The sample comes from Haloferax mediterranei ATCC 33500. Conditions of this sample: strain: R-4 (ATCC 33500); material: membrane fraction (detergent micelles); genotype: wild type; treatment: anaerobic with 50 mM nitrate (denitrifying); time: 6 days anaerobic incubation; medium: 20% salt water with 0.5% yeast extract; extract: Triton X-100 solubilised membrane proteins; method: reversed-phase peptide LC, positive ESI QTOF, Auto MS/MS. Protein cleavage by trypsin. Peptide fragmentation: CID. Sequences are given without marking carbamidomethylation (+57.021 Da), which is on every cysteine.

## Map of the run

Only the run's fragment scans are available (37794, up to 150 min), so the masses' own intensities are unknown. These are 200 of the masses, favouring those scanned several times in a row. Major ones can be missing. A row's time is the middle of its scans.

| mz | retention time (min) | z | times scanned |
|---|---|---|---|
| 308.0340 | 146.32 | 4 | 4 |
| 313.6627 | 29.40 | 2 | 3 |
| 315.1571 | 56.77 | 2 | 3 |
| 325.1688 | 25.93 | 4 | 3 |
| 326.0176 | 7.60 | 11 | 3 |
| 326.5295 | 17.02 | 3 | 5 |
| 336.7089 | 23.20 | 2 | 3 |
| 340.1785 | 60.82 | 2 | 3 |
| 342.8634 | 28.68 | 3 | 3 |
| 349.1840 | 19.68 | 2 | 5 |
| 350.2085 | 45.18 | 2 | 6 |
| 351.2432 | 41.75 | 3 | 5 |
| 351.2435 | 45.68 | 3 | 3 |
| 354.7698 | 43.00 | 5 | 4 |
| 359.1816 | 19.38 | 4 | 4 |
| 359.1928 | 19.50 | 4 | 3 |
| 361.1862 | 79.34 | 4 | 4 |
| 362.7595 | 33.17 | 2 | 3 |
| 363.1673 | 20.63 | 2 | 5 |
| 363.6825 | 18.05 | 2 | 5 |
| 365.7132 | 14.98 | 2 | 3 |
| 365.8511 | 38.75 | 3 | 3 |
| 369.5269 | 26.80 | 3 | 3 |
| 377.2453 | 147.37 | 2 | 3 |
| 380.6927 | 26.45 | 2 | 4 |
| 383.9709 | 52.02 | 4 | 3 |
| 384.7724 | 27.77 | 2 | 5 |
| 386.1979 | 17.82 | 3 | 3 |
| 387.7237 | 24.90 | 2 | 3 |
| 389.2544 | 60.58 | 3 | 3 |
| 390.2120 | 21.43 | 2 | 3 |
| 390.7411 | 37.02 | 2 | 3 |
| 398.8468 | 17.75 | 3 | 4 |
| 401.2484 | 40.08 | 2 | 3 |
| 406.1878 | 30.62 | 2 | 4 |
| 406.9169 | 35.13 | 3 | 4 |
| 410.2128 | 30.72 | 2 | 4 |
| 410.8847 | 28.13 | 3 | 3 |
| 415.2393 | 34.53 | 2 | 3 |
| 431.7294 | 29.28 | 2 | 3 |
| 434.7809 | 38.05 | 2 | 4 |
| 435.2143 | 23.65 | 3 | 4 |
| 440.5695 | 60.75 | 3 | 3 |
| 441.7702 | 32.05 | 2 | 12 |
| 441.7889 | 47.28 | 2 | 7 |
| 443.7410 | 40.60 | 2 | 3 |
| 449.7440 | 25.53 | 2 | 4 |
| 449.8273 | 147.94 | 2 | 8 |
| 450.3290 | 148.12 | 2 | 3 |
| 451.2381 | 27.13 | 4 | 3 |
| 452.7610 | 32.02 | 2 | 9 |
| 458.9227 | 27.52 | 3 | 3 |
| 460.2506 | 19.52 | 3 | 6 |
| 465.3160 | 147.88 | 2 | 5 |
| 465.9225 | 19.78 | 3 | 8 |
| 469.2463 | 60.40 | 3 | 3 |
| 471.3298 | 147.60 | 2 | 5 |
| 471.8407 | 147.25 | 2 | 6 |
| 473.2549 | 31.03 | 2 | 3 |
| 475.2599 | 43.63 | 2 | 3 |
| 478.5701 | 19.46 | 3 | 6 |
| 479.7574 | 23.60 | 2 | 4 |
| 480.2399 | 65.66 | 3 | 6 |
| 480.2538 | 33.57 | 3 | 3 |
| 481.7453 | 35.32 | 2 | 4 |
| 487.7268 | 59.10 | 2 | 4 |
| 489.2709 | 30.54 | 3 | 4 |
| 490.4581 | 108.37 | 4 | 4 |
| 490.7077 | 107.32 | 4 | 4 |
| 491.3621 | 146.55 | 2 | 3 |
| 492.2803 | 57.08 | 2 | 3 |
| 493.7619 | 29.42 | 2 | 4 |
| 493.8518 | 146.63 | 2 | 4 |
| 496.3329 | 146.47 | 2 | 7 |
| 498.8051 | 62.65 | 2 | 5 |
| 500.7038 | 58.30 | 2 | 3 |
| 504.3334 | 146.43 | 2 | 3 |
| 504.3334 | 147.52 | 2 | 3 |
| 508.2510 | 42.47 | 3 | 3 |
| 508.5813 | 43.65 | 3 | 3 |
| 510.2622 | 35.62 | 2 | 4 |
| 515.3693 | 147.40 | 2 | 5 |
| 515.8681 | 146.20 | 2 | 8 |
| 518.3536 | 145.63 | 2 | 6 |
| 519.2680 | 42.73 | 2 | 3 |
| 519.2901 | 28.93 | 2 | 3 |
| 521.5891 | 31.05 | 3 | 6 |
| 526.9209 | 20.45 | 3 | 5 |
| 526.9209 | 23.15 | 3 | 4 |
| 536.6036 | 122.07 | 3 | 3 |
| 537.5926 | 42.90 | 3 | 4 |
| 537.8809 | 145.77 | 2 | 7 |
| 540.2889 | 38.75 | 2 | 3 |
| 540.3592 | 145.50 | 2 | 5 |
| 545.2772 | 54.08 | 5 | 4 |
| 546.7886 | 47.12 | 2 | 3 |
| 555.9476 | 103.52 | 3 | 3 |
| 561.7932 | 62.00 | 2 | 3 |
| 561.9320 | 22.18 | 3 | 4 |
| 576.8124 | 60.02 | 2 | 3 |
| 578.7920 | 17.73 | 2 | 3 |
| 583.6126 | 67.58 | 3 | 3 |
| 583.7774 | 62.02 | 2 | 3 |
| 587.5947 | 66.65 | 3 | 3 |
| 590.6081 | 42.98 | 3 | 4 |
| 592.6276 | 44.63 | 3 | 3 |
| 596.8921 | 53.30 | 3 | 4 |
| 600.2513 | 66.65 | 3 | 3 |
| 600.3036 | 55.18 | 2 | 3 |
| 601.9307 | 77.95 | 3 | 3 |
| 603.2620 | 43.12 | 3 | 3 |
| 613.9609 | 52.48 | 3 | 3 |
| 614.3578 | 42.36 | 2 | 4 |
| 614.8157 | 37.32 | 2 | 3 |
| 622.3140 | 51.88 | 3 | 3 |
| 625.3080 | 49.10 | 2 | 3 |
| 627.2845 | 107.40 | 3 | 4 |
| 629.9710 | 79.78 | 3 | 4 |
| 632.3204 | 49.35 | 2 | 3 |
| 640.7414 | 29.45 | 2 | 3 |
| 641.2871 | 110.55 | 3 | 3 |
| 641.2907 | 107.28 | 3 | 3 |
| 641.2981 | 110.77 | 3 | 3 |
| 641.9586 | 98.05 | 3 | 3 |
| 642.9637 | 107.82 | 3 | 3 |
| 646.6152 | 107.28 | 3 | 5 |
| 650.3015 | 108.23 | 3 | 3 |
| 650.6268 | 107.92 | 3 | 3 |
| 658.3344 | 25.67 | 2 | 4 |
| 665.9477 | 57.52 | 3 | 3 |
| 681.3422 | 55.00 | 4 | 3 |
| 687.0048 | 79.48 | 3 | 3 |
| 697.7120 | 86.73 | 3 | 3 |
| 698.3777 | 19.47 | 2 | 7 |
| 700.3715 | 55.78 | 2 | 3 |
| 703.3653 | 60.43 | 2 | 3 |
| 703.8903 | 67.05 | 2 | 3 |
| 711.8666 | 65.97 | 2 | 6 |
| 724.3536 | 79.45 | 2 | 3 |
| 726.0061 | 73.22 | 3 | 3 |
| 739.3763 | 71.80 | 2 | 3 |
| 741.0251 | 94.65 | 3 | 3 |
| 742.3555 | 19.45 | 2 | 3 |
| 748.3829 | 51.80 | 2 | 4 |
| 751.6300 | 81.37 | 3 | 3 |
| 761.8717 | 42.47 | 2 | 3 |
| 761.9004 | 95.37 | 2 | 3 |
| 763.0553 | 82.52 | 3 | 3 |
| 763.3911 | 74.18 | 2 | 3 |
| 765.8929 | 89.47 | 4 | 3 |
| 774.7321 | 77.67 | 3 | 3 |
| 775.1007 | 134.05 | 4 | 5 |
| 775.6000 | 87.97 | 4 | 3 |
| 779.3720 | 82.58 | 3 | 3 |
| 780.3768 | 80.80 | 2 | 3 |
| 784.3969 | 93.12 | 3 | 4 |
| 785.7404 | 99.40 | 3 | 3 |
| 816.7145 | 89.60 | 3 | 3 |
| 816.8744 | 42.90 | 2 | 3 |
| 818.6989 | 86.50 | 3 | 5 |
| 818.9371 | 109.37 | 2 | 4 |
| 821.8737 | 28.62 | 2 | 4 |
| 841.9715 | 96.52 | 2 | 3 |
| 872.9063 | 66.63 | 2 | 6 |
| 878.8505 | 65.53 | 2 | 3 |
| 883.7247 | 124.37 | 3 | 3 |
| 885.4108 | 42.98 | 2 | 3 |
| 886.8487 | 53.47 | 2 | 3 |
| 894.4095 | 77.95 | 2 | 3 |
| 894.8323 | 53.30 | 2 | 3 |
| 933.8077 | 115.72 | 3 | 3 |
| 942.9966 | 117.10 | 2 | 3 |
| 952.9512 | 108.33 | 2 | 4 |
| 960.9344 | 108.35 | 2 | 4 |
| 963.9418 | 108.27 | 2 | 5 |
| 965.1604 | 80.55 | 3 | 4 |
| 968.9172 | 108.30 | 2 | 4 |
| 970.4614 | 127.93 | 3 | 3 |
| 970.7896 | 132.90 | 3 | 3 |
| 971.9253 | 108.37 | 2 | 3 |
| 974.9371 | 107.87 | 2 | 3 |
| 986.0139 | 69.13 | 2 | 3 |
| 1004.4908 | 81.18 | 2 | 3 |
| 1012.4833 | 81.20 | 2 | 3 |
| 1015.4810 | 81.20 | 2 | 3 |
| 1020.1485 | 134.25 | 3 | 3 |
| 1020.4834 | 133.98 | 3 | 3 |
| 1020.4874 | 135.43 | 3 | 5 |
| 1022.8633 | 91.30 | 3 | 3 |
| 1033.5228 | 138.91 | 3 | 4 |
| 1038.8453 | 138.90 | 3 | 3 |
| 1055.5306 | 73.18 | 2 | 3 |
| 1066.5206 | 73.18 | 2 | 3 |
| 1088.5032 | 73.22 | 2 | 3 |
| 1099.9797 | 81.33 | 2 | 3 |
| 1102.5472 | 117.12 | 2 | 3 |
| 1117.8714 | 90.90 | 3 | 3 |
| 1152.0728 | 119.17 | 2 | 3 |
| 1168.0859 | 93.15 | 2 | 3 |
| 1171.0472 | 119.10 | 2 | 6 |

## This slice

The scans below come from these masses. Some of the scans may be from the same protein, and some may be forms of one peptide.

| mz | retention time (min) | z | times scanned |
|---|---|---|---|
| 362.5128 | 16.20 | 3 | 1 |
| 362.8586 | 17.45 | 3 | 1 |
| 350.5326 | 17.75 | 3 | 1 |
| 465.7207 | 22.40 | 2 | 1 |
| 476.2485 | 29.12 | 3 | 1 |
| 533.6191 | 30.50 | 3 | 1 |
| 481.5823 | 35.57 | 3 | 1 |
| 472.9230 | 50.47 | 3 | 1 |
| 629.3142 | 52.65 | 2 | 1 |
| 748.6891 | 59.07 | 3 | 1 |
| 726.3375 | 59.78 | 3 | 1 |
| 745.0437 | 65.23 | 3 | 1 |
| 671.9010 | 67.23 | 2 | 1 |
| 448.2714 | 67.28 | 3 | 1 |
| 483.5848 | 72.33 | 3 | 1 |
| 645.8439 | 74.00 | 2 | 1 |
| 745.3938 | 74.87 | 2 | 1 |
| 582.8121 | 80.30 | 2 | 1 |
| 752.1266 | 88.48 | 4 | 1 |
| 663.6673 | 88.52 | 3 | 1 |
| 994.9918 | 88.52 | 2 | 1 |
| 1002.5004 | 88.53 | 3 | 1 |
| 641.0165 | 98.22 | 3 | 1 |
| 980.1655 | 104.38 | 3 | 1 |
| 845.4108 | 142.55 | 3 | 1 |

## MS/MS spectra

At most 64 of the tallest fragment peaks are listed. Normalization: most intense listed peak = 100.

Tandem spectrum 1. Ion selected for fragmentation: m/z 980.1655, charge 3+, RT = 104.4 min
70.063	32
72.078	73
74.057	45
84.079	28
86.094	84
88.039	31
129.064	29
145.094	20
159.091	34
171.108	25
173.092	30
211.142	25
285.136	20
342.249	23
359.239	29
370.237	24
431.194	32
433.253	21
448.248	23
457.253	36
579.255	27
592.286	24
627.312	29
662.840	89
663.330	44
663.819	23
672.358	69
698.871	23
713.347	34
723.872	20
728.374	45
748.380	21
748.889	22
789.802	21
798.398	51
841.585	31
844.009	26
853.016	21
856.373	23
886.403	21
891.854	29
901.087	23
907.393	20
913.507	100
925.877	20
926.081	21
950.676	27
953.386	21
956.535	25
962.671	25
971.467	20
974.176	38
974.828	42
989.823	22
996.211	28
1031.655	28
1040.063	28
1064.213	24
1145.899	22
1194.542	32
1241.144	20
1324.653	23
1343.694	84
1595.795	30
Putative peptide: AIAGFLADHDIEAVATPADFPLATGDALR
Chance of being right: 0.60
Fragment annotation:
913.507  y9
662.840  b13++
1343.694  y13
86.094  immonium L/I
72.078  immonium V
672.358  y13++
798.398  b16++
974.176  parent-H2O+++
457.253  y9++
70.063  immonium P
431.194  int PADF
88.039  immonium D
1595.795  b16
359.239  y3
627.312  b12++
1324.653  b13
448.248  y9-H2O++

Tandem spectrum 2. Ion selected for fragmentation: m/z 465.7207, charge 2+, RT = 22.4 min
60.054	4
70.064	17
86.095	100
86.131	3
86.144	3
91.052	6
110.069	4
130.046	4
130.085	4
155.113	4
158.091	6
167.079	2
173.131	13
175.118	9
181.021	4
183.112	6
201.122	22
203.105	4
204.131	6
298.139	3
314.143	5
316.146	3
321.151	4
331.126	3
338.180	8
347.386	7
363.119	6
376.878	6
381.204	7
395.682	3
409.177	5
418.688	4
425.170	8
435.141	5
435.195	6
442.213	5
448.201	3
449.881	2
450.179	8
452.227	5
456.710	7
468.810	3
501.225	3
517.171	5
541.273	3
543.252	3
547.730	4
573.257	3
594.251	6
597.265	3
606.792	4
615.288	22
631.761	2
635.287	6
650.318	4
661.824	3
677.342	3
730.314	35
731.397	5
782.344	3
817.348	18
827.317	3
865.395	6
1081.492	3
Putative peptide: LSDYNYR
Chance of being right: 0.99
Fragment annotation:
86.095  immonium L/I
730.314  y5
201.122  b2
615.288  y4
817.348  y6
173.131  a2
175.118  y1
338.180  y2
456.710  parent-H2O++
183.112  b2-H2O
158.091  y1-NH3
435.195  y3-NH3
452.227  y3
409.177  y6++
321.151  y2-NH3
298.139  b3-H2O
316.146  b3

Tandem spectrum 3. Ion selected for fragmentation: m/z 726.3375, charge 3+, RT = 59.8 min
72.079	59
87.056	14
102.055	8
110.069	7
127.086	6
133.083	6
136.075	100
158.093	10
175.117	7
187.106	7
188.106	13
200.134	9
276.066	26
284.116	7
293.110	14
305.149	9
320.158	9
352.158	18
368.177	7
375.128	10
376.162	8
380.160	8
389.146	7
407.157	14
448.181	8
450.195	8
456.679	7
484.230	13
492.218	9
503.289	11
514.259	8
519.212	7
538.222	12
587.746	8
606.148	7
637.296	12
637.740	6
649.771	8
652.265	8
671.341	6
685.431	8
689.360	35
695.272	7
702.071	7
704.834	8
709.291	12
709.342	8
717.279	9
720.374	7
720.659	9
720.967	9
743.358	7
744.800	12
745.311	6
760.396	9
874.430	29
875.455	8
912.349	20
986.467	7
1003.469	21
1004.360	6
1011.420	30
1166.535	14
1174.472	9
Putative peptide: DVHDAVCDVYENAGENTLR
Chance of being right: 0.90
Fragment annotation:
136.075  immonium Y
72.079  immonium V
689.360  y6
1011.420  b9
874.430  y8
1003.469  y9
912.349  b8
352.158  b3
293.110  int YE
407.157  int YEN
87.056  immonium N
1166.535  y10
709.291  b12++
637.296  b6
744.800  b13++
538.222  b5
503.289  y4
158.093  y1-NH3
760.396  y7
720.659  parent-NH3+++
1174.472  b10
587.746  b10++
102.055  immonium E
652.265  b11++
389.146  int YEN-H2O
986.467  y9-NH3
456.679  b8++
175.117  y1
110.069  immonium H
743.358  y7-NH3
187.106  a2
671.341  y6-H2O

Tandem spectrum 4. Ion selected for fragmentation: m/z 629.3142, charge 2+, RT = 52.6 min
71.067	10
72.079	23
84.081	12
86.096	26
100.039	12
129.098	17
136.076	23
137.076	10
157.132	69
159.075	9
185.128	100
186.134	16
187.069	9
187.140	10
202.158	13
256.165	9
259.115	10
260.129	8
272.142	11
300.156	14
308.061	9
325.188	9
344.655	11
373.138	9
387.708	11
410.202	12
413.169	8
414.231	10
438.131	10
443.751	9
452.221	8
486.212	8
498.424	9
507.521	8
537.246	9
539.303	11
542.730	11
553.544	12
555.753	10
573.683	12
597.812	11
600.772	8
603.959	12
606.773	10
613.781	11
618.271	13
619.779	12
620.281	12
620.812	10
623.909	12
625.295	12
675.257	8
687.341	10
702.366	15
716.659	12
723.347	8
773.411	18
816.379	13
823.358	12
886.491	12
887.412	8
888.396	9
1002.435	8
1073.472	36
Putative peptide: ALADAETEYFK
Chance of being right: 0.90
Fragment annotation:
185.128  b2
157.132  a2
1073.472  y9
86.096  immonium L/I
136.076  immonium Y
300.156  int LAD
816.379  y6
84.081  immonium K-NH3
687.341  y5
256.165  b3
537.246  y9++
1002.435  y8
887.412  y7

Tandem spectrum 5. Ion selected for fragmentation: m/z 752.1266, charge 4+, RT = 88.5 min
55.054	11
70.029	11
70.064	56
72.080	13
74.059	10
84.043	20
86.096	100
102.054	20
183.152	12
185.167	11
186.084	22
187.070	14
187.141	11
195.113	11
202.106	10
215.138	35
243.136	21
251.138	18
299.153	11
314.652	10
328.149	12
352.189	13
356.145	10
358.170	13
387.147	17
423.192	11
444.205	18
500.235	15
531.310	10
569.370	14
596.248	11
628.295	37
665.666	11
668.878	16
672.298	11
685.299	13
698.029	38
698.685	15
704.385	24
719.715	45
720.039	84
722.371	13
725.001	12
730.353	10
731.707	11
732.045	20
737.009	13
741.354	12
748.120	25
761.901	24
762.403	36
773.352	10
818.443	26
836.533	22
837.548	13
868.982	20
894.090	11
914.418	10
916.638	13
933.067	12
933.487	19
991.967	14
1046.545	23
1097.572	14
Putative peptide: IEDAAQGQTPEETLDAFESHPAVAPLIR
Chance of being right: 0.99
Fragment annotation:
86.096  immonium L/I
70.064  immonium P
698.029  y19+++
628.295  b6
762.403  y14++ isotope
215.138  a2
818.443  y15++
761.901  y14++
704.385  y13++
1046.545  y19++
836.533  y8
243.136  b2
102.054  immonium E
732.045  y20+++ isotope
84.043  immonium E-H2O
868.982  y16++
933.487  y17++
387.147  int EDAA
668.878  y12++
500.235  b5
187.070  int DA
569.370  y5
685.299  int PEETLD
72.080  immonium V
328.149  int TPE
665.666  y18+++
731.707  y20+++
356.145  int PEE
74.059  immonium T
914.418  b9

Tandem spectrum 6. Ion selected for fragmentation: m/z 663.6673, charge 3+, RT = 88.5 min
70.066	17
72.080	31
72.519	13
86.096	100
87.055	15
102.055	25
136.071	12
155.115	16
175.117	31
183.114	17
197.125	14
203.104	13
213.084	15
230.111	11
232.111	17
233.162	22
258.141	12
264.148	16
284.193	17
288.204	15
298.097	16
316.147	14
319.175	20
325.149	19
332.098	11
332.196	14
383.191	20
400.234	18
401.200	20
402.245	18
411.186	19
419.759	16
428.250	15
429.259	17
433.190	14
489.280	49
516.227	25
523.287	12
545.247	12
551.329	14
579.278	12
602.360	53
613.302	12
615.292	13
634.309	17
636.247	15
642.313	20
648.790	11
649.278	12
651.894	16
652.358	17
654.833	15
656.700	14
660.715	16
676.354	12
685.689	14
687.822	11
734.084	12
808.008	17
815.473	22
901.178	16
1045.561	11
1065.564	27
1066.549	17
Putative peptide: EEGLSVEAETENVLSNIR
Chance of being right: 0.99
Fragment annotation:
86.096  immonium L/I
602.360  y5
489.280  y4
72.080  immonium V
175.117  y1
516.227  b5
102.055  a1
815.473  y7
411.186  b4-H2O
402.245  y3
87.055  immonium N
288.204  y2
428.250  int LSNI
316.147  int SVE
615.292  b6
523.287  y9++
1045.561  y9

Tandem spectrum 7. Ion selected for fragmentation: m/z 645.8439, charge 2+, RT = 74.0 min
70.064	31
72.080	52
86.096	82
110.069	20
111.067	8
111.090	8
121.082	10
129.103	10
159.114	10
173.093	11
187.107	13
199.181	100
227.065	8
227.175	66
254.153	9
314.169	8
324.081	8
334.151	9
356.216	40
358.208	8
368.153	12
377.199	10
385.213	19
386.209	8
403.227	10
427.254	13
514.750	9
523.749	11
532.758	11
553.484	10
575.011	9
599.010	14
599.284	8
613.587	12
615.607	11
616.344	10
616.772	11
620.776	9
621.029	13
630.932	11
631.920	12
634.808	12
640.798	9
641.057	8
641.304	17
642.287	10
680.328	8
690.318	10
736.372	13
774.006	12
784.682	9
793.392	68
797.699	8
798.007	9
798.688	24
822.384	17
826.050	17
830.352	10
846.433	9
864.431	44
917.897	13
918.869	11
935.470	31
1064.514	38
Putative peptide: LLEAAGGWFGAAK
Chance of being right: 0.90
Fragment annotation:
199.181  a2
86.096  immonium L/I
793.392  y8
227.175  b2
864.431  y9
356.216  b3
1064.514  y11
935.470  y10
736.372  y7
427.254  b4
532.758  y11++
523.749  y11-H2O++
129.103  y1-H2O
334.151  int WF
314.169  int LEA

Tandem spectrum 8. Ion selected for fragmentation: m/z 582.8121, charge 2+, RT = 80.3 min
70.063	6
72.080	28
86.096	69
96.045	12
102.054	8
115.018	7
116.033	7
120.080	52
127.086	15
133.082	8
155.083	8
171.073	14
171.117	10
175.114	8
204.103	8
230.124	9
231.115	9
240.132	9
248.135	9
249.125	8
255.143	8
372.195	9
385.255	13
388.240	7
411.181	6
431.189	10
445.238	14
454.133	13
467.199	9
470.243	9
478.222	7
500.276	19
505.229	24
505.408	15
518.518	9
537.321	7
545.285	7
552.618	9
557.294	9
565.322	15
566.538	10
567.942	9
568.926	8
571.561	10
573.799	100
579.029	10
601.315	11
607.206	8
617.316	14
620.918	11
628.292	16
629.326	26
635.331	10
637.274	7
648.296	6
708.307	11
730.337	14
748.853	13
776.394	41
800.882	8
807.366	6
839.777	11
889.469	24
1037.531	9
Putative peptide: QFLFEDLPR
Chance of being right: 0.99
Fragment annotation:
573.799  parent-H2O++
86.096  immonium L/I
120.080  immonium F
776.394  y6
629.326  y5
889.469  y7
505.229  int LFED
500.276  y4
445.238  y7++
385.255  y3
248.135  a2
372.195  b3-NH3
102.054  immonium E
255.143  y2-NH3
648.296  b5-NH3
70.063  immonium P

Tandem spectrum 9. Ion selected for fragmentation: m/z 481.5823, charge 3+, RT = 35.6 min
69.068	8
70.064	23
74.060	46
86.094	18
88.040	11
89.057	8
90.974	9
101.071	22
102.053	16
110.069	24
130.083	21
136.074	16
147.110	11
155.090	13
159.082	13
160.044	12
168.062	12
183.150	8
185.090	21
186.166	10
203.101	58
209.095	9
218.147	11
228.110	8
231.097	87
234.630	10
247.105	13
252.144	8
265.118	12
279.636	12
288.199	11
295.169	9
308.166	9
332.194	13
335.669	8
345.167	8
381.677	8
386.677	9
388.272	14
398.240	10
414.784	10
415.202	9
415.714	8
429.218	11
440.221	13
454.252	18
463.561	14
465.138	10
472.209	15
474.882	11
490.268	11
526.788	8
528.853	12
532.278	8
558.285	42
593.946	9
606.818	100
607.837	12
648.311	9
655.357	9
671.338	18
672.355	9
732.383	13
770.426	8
Putative peptide: TEYAAHVIPEGGAK
Chance of being right: 0.99
Fragment annotation:
606.818  y12++
231.097  b2
203.101  a2
74.060  y1++
558.285  y6
110.069  immonium H
70.064  immonium P
130.083  y1-NH3
671.338  y13++
454.252  y9++
86.094  immonium L/I
102.053  immonium E
136.074  immonium Y
332.194  y4
218.147  y2
147.110  y1
386.677  b7++
770.426  y8

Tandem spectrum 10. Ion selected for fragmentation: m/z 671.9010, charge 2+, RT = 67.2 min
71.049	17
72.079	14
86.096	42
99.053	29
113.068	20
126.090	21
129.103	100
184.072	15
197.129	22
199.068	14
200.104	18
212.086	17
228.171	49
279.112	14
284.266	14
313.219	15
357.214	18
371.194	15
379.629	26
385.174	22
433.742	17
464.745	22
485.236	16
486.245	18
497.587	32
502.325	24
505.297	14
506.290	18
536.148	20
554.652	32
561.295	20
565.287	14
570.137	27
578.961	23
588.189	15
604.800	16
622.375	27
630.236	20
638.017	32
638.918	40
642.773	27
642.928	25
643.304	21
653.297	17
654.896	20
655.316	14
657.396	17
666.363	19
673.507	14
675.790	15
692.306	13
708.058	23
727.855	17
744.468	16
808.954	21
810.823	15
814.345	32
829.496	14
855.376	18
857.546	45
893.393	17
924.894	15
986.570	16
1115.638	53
Putative peptide: VKEEIEITLLR
Chance of being right: 0.99
Fragment annotation:
1115.638  y9
228.171  b2
857.546  y7
86.096  immonium L/I
622.375  y10++
502.325  y4
357.214  b3
986.570  y8
744.468  y6
72.079  immonium V

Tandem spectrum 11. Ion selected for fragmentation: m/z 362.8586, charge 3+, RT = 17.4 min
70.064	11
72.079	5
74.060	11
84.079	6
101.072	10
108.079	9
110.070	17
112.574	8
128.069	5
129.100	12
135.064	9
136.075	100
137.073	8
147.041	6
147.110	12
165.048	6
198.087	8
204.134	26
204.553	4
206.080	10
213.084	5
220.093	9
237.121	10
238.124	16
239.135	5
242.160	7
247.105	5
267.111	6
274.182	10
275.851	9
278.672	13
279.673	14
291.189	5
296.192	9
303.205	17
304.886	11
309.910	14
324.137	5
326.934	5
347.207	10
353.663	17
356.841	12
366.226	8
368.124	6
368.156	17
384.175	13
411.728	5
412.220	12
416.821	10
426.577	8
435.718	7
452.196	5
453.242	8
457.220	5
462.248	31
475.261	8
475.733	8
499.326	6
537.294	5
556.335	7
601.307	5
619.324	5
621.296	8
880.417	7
Putative peptide: YTEHGPVVGK
Chance of being right: 0.99
Fragment annotation:
136.075  immonium Y
462.248  y9++
204.134  y2
110.070  immonium H
303.205  y3
368.156  int TEH
278.672  y6++
147.110  y1
70.064  immonium P
74.060  y1++
237.121  a2
347.207  y7++
453.242  y9-H2O++
556.335  y6
84.079  immonium K-NH3
267.111  int EH
499.326  y5
247.105  b2-H2O
411.728  y8++
72.079  immonium V

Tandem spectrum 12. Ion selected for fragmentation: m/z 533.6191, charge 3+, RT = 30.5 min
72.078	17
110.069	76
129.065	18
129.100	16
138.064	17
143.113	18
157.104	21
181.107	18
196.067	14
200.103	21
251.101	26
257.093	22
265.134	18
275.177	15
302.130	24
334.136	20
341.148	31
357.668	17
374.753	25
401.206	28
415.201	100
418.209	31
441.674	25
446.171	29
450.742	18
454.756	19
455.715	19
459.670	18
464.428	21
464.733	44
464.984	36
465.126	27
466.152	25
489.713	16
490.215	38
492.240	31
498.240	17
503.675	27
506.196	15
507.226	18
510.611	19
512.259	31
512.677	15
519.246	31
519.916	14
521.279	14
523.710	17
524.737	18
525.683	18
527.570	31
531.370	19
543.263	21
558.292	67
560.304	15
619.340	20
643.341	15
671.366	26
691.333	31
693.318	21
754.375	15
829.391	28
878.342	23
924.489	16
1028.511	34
Putative peptide: RTEYAAHVIPEGGAK
Chance of being right: 0.90
Fragment annotation:
415.201  b7++
110.069  immonium H
558.292  y6
464.733  b8++
691.333  b13++
829.391  b7
671.366  y7
72.078  immonium V
275.177  y3
521.279  b9++

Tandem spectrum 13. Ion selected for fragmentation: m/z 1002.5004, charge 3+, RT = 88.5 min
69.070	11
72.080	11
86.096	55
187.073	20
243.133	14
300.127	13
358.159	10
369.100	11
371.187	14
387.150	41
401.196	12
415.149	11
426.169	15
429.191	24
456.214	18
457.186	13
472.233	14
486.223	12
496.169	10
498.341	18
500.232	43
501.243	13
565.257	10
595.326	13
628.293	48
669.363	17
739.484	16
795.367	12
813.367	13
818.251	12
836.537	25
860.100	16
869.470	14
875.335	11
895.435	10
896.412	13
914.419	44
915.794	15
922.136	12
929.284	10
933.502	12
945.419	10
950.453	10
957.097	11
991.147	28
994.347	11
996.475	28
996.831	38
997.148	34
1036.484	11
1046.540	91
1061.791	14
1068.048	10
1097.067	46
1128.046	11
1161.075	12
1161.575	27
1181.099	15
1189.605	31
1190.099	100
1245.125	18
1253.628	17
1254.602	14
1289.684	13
The same neutral mass as scan 5, at another charge and at about the same time. Shared peaks include that scan's b2, b5, b6, b9, y8, y17++ and y19++.
Putative peptide: IEDAAQGQTPEETLDAFESHPAVAPLIR
Chance of being right: 0.90
Fragment annotation:
1046.540  y19++
86.096  immonium L/I
628.293  b6
1097.067  y20++
914.419  b9
500.232  b5
387.150  int EDAA
996.831  parent-NH3+++
1189.605  y22++
1161.575  y21++ isotope
836.537  y8
429.191  b4
187.073  int DA
498.341  y4
1245.125  y23-NH3++
1253.628  y23++
739.484  y7
1181.099  y22-NH3++
243.133  b2
1254.602  b24++
595.326  y11++
896.412  b9-H2O
813.367  b8
1161.075  y21++
795.367  b8-H2O
933.502  y17++
72.080  immonium V
358.159  b3

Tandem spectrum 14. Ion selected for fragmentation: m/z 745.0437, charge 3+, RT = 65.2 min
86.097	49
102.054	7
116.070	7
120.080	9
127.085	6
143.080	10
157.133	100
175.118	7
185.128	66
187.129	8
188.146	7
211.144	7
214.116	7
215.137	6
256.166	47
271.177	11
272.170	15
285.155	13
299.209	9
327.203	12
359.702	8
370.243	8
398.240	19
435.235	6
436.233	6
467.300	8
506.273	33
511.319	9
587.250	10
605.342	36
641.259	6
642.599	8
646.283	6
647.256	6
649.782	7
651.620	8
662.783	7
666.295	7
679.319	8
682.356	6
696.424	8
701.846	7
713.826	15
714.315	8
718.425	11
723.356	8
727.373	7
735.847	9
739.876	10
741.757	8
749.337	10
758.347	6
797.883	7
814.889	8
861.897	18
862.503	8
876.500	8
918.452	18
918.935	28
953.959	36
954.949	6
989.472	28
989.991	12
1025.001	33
Putative peptide: AIAAALEDDRSDESALVAYPR
Chance of being right: 0.99
Fragment annotation:
157.133  a2
185.128  b2
86.097  immonium L/I
256.166  b3
953.959  y17++
605.342  y5
1025.001  y19++
506.273  y4
989.472  y18++
398.240  b5
861.897  y15++
918.452  y16++
713.826  b14-H2O++
272.170  y2
327.203  b4
718.425  y6
749.337  b15-H2O++
739.876  y13++
143.080  int AA
511.319  b6
299.209  a4
876.500  y8
814.889  b16++
370.243  a5
714.315  b14-NH3++
679.319  b13++
175.118  y1
102.054  immonium E
758.347  b15++
682.356  y12++
435.235  y3

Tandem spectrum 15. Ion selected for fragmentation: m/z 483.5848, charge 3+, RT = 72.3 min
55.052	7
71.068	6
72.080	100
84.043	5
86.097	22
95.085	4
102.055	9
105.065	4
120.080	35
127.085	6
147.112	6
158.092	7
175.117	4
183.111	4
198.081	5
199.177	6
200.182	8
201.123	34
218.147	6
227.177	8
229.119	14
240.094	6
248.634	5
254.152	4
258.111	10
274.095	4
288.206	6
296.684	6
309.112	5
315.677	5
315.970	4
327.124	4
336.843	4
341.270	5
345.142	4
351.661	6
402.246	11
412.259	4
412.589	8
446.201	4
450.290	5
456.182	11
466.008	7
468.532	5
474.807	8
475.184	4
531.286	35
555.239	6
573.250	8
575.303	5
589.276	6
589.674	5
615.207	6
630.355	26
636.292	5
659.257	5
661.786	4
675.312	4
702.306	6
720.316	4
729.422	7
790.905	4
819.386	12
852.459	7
Putative peptide: DLEQSFVVENLR
Chance of being right: 0.99
Fragment annotation:
72.080  immonium V
120.080  immonium F
531.286  y4
201.123  a2
630.355  y5
86.097  immonium L/I
229.119  b2
819.386  b7
402.246  y3
102.055  immonium E
573.250  b5
729.422  y6
158.092  y1-NH3
702.306  b6-H2O
288.206  y2
555.239  b5-H2O
84.043  immonium E-H2O
315.677  y5++
175.117  y1
720.316  b6
345.142  int EQS

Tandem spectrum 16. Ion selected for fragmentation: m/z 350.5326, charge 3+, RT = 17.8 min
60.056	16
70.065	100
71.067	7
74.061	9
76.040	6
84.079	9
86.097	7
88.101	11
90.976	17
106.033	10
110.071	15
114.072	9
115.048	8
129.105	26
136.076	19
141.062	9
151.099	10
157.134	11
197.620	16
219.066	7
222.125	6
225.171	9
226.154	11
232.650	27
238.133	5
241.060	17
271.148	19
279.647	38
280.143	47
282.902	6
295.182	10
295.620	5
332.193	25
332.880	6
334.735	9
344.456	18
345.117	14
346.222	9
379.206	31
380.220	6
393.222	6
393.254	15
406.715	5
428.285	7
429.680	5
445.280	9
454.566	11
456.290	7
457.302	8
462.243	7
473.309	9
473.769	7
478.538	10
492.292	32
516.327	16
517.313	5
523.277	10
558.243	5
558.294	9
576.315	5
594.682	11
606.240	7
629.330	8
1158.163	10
Relative to scan 9, the neutral mass is about 393.15 Da lighter. Shared peaks include scan 9's y1++, y4 and y6.
Putative peptide: AAHVIPEGGAK
Chance of being right: 0.95
Fragment annotation:
70.065  immonium P
280.143  b3
279.647  y6++
492.292  b5
379.206  b4
332.193  y4
110.071  immonium H
295.182  b6++
74.061  y1++
558.294  y6
71.067  immonium P isotope
86.097  immonium L/I

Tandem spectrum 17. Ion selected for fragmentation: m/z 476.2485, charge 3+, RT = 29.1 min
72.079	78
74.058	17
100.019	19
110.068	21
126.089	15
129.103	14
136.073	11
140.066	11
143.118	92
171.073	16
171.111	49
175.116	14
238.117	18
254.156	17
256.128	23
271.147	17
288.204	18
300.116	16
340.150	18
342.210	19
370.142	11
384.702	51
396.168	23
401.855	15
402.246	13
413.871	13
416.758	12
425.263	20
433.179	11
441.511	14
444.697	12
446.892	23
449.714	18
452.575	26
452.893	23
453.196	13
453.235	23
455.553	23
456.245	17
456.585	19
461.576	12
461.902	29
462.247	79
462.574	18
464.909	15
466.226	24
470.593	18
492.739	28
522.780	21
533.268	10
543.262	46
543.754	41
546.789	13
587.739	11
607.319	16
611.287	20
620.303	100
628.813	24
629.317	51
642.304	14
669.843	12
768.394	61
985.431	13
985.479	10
Putative peptide: AVK(+43.01)TSEEVDHIR
Chance of being right: 0.90
Fragment annotation:
620.303  y10-NH3++
143.118  a2
72.079  immonium V
768.394  y6
384.702  y6++
171.111  b2
543.262  y9++
492.739  y8++
628.813  y10++
425.263  y3
342.210  b3
288.204  y2
175.116  y1
642.304  b6-NH3
985.431  b9-NH3
669.843  y11-NH3++

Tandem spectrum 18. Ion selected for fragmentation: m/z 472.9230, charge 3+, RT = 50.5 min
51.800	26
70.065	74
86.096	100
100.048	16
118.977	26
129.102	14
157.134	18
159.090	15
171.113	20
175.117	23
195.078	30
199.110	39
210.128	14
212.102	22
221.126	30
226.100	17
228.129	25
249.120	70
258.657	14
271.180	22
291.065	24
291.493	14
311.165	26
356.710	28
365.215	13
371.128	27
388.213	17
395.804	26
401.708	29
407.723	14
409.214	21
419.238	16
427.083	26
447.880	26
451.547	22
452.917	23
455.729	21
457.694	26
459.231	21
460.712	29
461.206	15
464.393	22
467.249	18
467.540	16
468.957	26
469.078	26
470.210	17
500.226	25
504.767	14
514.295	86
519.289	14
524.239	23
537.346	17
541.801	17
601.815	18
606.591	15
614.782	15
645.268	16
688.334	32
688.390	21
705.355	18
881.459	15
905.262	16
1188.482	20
Putative peptide: TFVK(+43.01)GEPTPEIR
Chance of being right: 0.80
Fragment annotation:
86.096  immonium L/I
514.295  y4
70.065  immonium P
249.120  b2
688.334  b6-NH3
221.126  a2
401.708  b7++
356.710  y6++
175.117  y1
271.180  y2-NH3
467.249  parent-NH3+++
705.355  b6
519.289  b4

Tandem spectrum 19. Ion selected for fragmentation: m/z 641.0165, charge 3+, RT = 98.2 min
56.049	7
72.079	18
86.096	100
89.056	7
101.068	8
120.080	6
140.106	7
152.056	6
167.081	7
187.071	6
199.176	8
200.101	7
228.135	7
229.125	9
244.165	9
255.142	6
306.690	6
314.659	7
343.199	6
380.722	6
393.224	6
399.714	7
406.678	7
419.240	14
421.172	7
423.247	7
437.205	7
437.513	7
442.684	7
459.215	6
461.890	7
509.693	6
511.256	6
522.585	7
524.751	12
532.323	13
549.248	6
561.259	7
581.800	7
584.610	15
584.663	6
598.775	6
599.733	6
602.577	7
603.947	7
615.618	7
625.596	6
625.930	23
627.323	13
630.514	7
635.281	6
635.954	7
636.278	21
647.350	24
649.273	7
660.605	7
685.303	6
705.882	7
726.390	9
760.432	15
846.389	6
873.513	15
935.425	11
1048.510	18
Putative peptide: GSGPLHADEAIIIDIFPR
Chance of being right: 0.90
Fragment annotation:
86.096  immonium L/I
647.350  y5
1048.510  b11
873.513  y7
760.432  y6
419.240  y3
532.323  y4
524.751  b11++
935.425  b10
846.389  b9-H2O
120.080  immonium F
380.722  y6++
459.215  b10-H2O++
255.142  y2-NH3

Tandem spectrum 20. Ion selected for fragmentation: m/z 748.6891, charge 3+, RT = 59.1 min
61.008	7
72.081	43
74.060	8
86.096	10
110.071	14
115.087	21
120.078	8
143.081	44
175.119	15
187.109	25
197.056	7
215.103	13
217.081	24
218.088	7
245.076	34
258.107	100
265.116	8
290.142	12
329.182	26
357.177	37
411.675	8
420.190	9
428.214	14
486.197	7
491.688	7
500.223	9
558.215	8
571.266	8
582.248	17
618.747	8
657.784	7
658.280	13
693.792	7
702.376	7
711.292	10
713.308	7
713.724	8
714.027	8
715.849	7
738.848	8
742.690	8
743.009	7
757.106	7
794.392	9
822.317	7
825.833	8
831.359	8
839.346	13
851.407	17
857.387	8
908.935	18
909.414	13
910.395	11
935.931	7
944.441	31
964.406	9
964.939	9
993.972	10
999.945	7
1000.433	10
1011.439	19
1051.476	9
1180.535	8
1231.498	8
Putative peptide: AADVADN(+0.98)GVLHYEGEPLTSER
Chance of being right: 0.80
Fragment annotation:
258.107  b3
143.081  b2
72.081  immonium V
357.177  b4
944.441  y17++
329.182  a4
187.109  int DV-CO
217.081  int SE
115.087  a2
851.407  y15++
175.119  y1
110.071  immonium H
428.214  b5
215.103  int DV
993.972  y18++
86.096  immonium L/I
1051.476  y19++
1180.535  y10
742.690  parent-H2O+++
74.060  immonium T
715.849  y12++
935.931  y17-NH3++
702.376  y6
743.009  parent-NH3+++

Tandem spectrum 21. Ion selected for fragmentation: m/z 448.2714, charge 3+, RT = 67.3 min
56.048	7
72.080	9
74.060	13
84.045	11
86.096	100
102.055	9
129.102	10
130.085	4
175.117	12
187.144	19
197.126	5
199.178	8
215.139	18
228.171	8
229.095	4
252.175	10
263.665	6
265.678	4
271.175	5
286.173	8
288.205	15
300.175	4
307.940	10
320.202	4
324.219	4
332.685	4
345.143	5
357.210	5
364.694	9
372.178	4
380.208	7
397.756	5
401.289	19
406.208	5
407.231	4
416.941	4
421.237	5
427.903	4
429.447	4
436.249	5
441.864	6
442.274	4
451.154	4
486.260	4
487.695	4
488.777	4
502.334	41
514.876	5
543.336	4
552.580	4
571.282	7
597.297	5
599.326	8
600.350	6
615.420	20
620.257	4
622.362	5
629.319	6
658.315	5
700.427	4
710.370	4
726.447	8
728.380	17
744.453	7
The same neutral mass as scan 10, in a different charge state and at about the same time. The peaks in common include that scan's b2, b3, y4, y6 and y10++.
Putative peptide: VKEEIEITLLR
Chance of being right: 0.99
Fragment annotation:
86.096  immonium L/I
502.334  y4
615.420  y5
401.289  y3
187.144  int IT-CO
215.139  int IT
728.380  b6
288.205  y2
74.060  immonium T
175.117  y1
84.045  immonium E-H2O
102.055  immonium E
364.694  b6++
72.080  immonium V
228.171  b2
726.447  y6-H2O
744.453  y6
421.237  b7++
271.175  y2-NH3
357.210  b3
622.362  y10++
197.126  int IT-H2O
300.175  b5++
486.260  b4
442.274  parent-H2O+++
710.370  b6-H2O
372.178  int EEI

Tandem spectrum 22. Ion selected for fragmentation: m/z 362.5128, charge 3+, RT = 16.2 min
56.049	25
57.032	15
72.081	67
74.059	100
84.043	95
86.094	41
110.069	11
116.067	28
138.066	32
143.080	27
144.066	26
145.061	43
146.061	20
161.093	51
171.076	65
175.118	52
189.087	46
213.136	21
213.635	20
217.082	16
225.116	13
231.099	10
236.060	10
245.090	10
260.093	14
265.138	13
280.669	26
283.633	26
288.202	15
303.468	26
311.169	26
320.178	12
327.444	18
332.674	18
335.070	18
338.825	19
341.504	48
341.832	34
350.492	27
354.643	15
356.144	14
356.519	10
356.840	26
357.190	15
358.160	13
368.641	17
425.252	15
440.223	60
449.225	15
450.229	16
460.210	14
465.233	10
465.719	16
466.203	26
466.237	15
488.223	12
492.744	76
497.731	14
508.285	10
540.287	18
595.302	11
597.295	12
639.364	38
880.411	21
Against scan 17, the neutral mass is about 341.21 Da lighter. Shared peaks include scan 17's y1, y2 and y8++.
Putative peptide: TSEEVDHIR
Chance of being right: 0.99
Fragment annotation:
74.059  a1
84.043  immonium E-H2O
492.744  y8++
72.081  immonium V
171.076  b2-H2O
440.223  y7-H2O++
175.118  y1
161.093  a2
189.087  b2
86.094  immonium L/I
639.364  y5
356.840  parent-NH3+++
880.411  y7-NH3
213.136  y3++
540.287  y4
217.082  int SE
288.202  y2
449.225  y7++
358.160  int EEV
320.178  y5++
110.069  immonium H

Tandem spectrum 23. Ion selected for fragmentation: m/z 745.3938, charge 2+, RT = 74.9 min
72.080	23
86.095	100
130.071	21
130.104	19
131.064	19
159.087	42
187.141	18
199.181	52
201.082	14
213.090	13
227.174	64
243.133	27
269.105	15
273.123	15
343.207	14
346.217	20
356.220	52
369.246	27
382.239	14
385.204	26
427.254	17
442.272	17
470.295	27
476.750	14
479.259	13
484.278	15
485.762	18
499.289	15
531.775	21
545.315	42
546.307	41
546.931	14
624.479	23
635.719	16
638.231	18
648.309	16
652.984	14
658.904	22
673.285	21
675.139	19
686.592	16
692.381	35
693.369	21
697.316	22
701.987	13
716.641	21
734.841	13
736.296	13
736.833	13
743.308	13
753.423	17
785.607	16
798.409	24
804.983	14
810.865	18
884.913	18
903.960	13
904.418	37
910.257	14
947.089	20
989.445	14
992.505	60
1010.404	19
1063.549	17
Against scan 7, this peptide measures about 199.10 Da heavier. Shared peaks include that scan's b2, b3 and b4. Moved by the same mass: that scan's y8 to 992.505 (y9 here), y9 to 1063.549 (y10 here).
Putative peptide: LLEAAGGWFGAAK(+43.01)R
Chance of being right: 0.90
Fragment annotation:
86.095  immonium L/I
227.174  b2
992.505  y9
199.181  a2
356.220  b3
545.315  y5
692.381  y6
798.409  b8
346.217  y2
1063.549  y10
427.254  b4

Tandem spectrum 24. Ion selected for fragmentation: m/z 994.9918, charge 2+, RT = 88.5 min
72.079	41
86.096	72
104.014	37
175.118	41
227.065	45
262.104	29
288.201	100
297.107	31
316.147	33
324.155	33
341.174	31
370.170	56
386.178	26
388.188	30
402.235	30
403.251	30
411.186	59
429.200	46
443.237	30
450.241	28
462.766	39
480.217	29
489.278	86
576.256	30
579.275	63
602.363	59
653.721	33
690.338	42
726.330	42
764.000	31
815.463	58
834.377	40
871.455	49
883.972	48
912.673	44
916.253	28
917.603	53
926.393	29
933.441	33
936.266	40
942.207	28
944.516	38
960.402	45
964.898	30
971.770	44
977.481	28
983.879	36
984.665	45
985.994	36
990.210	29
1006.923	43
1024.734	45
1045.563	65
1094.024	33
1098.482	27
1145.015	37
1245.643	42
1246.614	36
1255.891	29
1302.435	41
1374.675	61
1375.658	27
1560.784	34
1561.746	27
The same neutral mass as scan 6, at another charge and at about the same time. Shared peaks include that scan's y1, y2, y4, y5, y7 and y9.
Putative peptide: EEGLSVEAETENVLSNIR
Chance of being right: 0.99
Fragment annotation:
288.201  y2
489.278  y4
86.096  immonium L/I
1045.563  y9
1374.675  y12
411.186  b4-H2O
602.363  y5
815.463  y7
429.200  b4
1245.643  y11
726.330  b7-H2O
72.079  immonium V
175.118  y1
944.516  y8
985.994  parent-H2O++
1560.784  y14
316.147  int SVE

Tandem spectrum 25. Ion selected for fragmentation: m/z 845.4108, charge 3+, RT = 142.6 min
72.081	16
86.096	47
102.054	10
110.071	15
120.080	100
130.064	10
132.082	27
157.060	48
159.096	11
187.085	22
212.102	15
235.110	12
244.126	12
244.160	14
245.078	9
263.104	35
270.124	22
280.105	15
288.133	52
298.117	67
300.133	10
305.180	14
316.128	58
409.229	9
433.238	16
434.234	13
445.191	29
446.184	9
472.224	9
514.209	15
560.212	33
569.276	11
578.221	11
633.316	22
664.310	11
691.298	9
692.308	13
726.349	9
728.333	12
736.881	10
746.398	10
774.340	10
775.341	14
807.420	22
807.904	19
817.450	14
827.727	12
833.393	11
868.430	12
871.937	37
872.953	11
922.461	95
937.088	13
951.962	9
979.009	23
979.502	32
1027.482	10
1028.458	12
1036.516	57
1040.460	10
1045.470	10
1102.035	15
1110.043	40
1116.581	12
Putative peptide: EWFDLTEAAFHAALDAIEAGATGK
Chance of being right: 0.99
Fragment annotation:
120.080  immonium F
922.461  y19++
298.117  b2-H2O
316.128  b2
1036.516  y21++
288.133  a2
86.096  immonium L/I
1110.043  y22++
871.937  y18++
263.104  int FD
560.212  b4-H2O
979.502  y20++ isotope
445.191  b3-H2O
979.009  y20++
807.420  y17++
633.316  y7
433.238  y5
110.071  immonium H
305.180  y3
817.450  y9
1116.581  y12
244.126  y6-NH3++
578.221  b4
746.398  y8
774.340  b6-H2O
102.054  a1
1045.470  b9-H2O
691.298  b5
409.229  y9++

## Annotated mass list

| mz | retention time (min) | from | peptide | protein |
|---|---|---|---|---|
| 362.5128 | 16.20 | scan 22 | TSEEVDHIR | pepQ |
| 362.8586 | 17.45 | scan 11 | YTEHGPVVGK | pepQ |
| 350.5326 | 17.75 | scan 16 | AAHVIPEGGAK | fixC |
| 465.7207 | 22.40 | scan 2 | LSDYNYR | pepQ |
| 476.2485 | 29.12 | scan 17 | AVK(+43.01)TSEEVDHIR | pepQ |
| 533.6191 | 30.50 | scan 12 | RTEYAAHVIPEGGAK | fixC |
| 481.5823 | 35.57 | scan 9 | TEYAAHVIPEGGAK | fixC |
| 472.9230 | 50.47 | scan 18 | TFVK(+43.01)GEPTPEIR (uncertain) | pepQ, if the peptide is right |
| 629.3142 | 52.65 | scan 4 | ALADAETEYFK | fixC |
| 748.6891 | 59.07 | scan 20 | AADVADN(+0.98)GVLHYEGEPLTSER (uncertain) | pepQ, if the peptide is right |
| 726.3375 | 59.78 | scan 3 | DVHDAVCDVYENAGENTLR | pepQ |
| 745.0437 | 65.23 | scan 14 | AIAAALEDDRSDESALVAYPR | fixC |
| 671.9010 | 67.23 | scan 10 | VKEEIEITLLR | pepQ |
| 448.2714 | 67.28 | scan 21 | VKEEIEITLLR | pepQ |
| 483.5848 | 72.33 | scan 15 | DLEQSFVVENLR | fixC |
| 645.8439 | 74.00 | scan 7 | LLEAAGGWFGAAK | fixC |
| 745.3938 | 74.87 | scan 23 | LLEAAGGWFGAAK(+43.01)R | fixC |
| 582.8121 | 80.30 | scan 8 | QFLFEDLPR | fixC |
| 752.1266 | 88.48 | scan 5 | IEDAAQGQTPEETLDAFESHPAVAPLIR | fixC |
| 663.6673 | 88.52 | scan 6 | EEGLSVEAETENVLSNIR | pepQ |
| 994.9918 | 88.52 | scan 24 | EEGLSVEAETENVLSNIR | pepQ |
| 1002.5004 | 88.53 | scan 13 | IEDAAQGQTPEETLDAFESHPAVAPLIR | fixC |
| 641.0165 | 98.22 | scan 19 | GSGPLHADEAIIIDIFPR | pepQ |
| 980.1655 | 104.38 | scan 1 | AIAGFLADHDIEAVATPADFPLATGDALR (uncertain) | pepQ, if the peptide is right |
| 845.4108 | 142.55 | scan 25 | EWFDLTEAAFHAALDAIEAGATGK | pepQ |

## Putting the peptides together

- Scans 2, 3, 6, 10, 11, 17, 19, 21, 22, 24 and 25: 9 peptides of Aminopeptidase P family protein (pepQ, I3R4C8). These scans cover residues 75-81, 84-93, 125-154, 194-204, 227-244 and 269-311 of its 391 residues. Scans 1, 18 and 20 may belong here too.
- Scans 4, 5, 7, 8, 9, 12, 13, 14, 15, 16 and 23: 10 peptides of FAD-dependent oxidoreductase (fixC, I3R5W1). These scans cover residues 265-292, 296-310, 353-385, 399-418 and 435-448 of its 457 residues.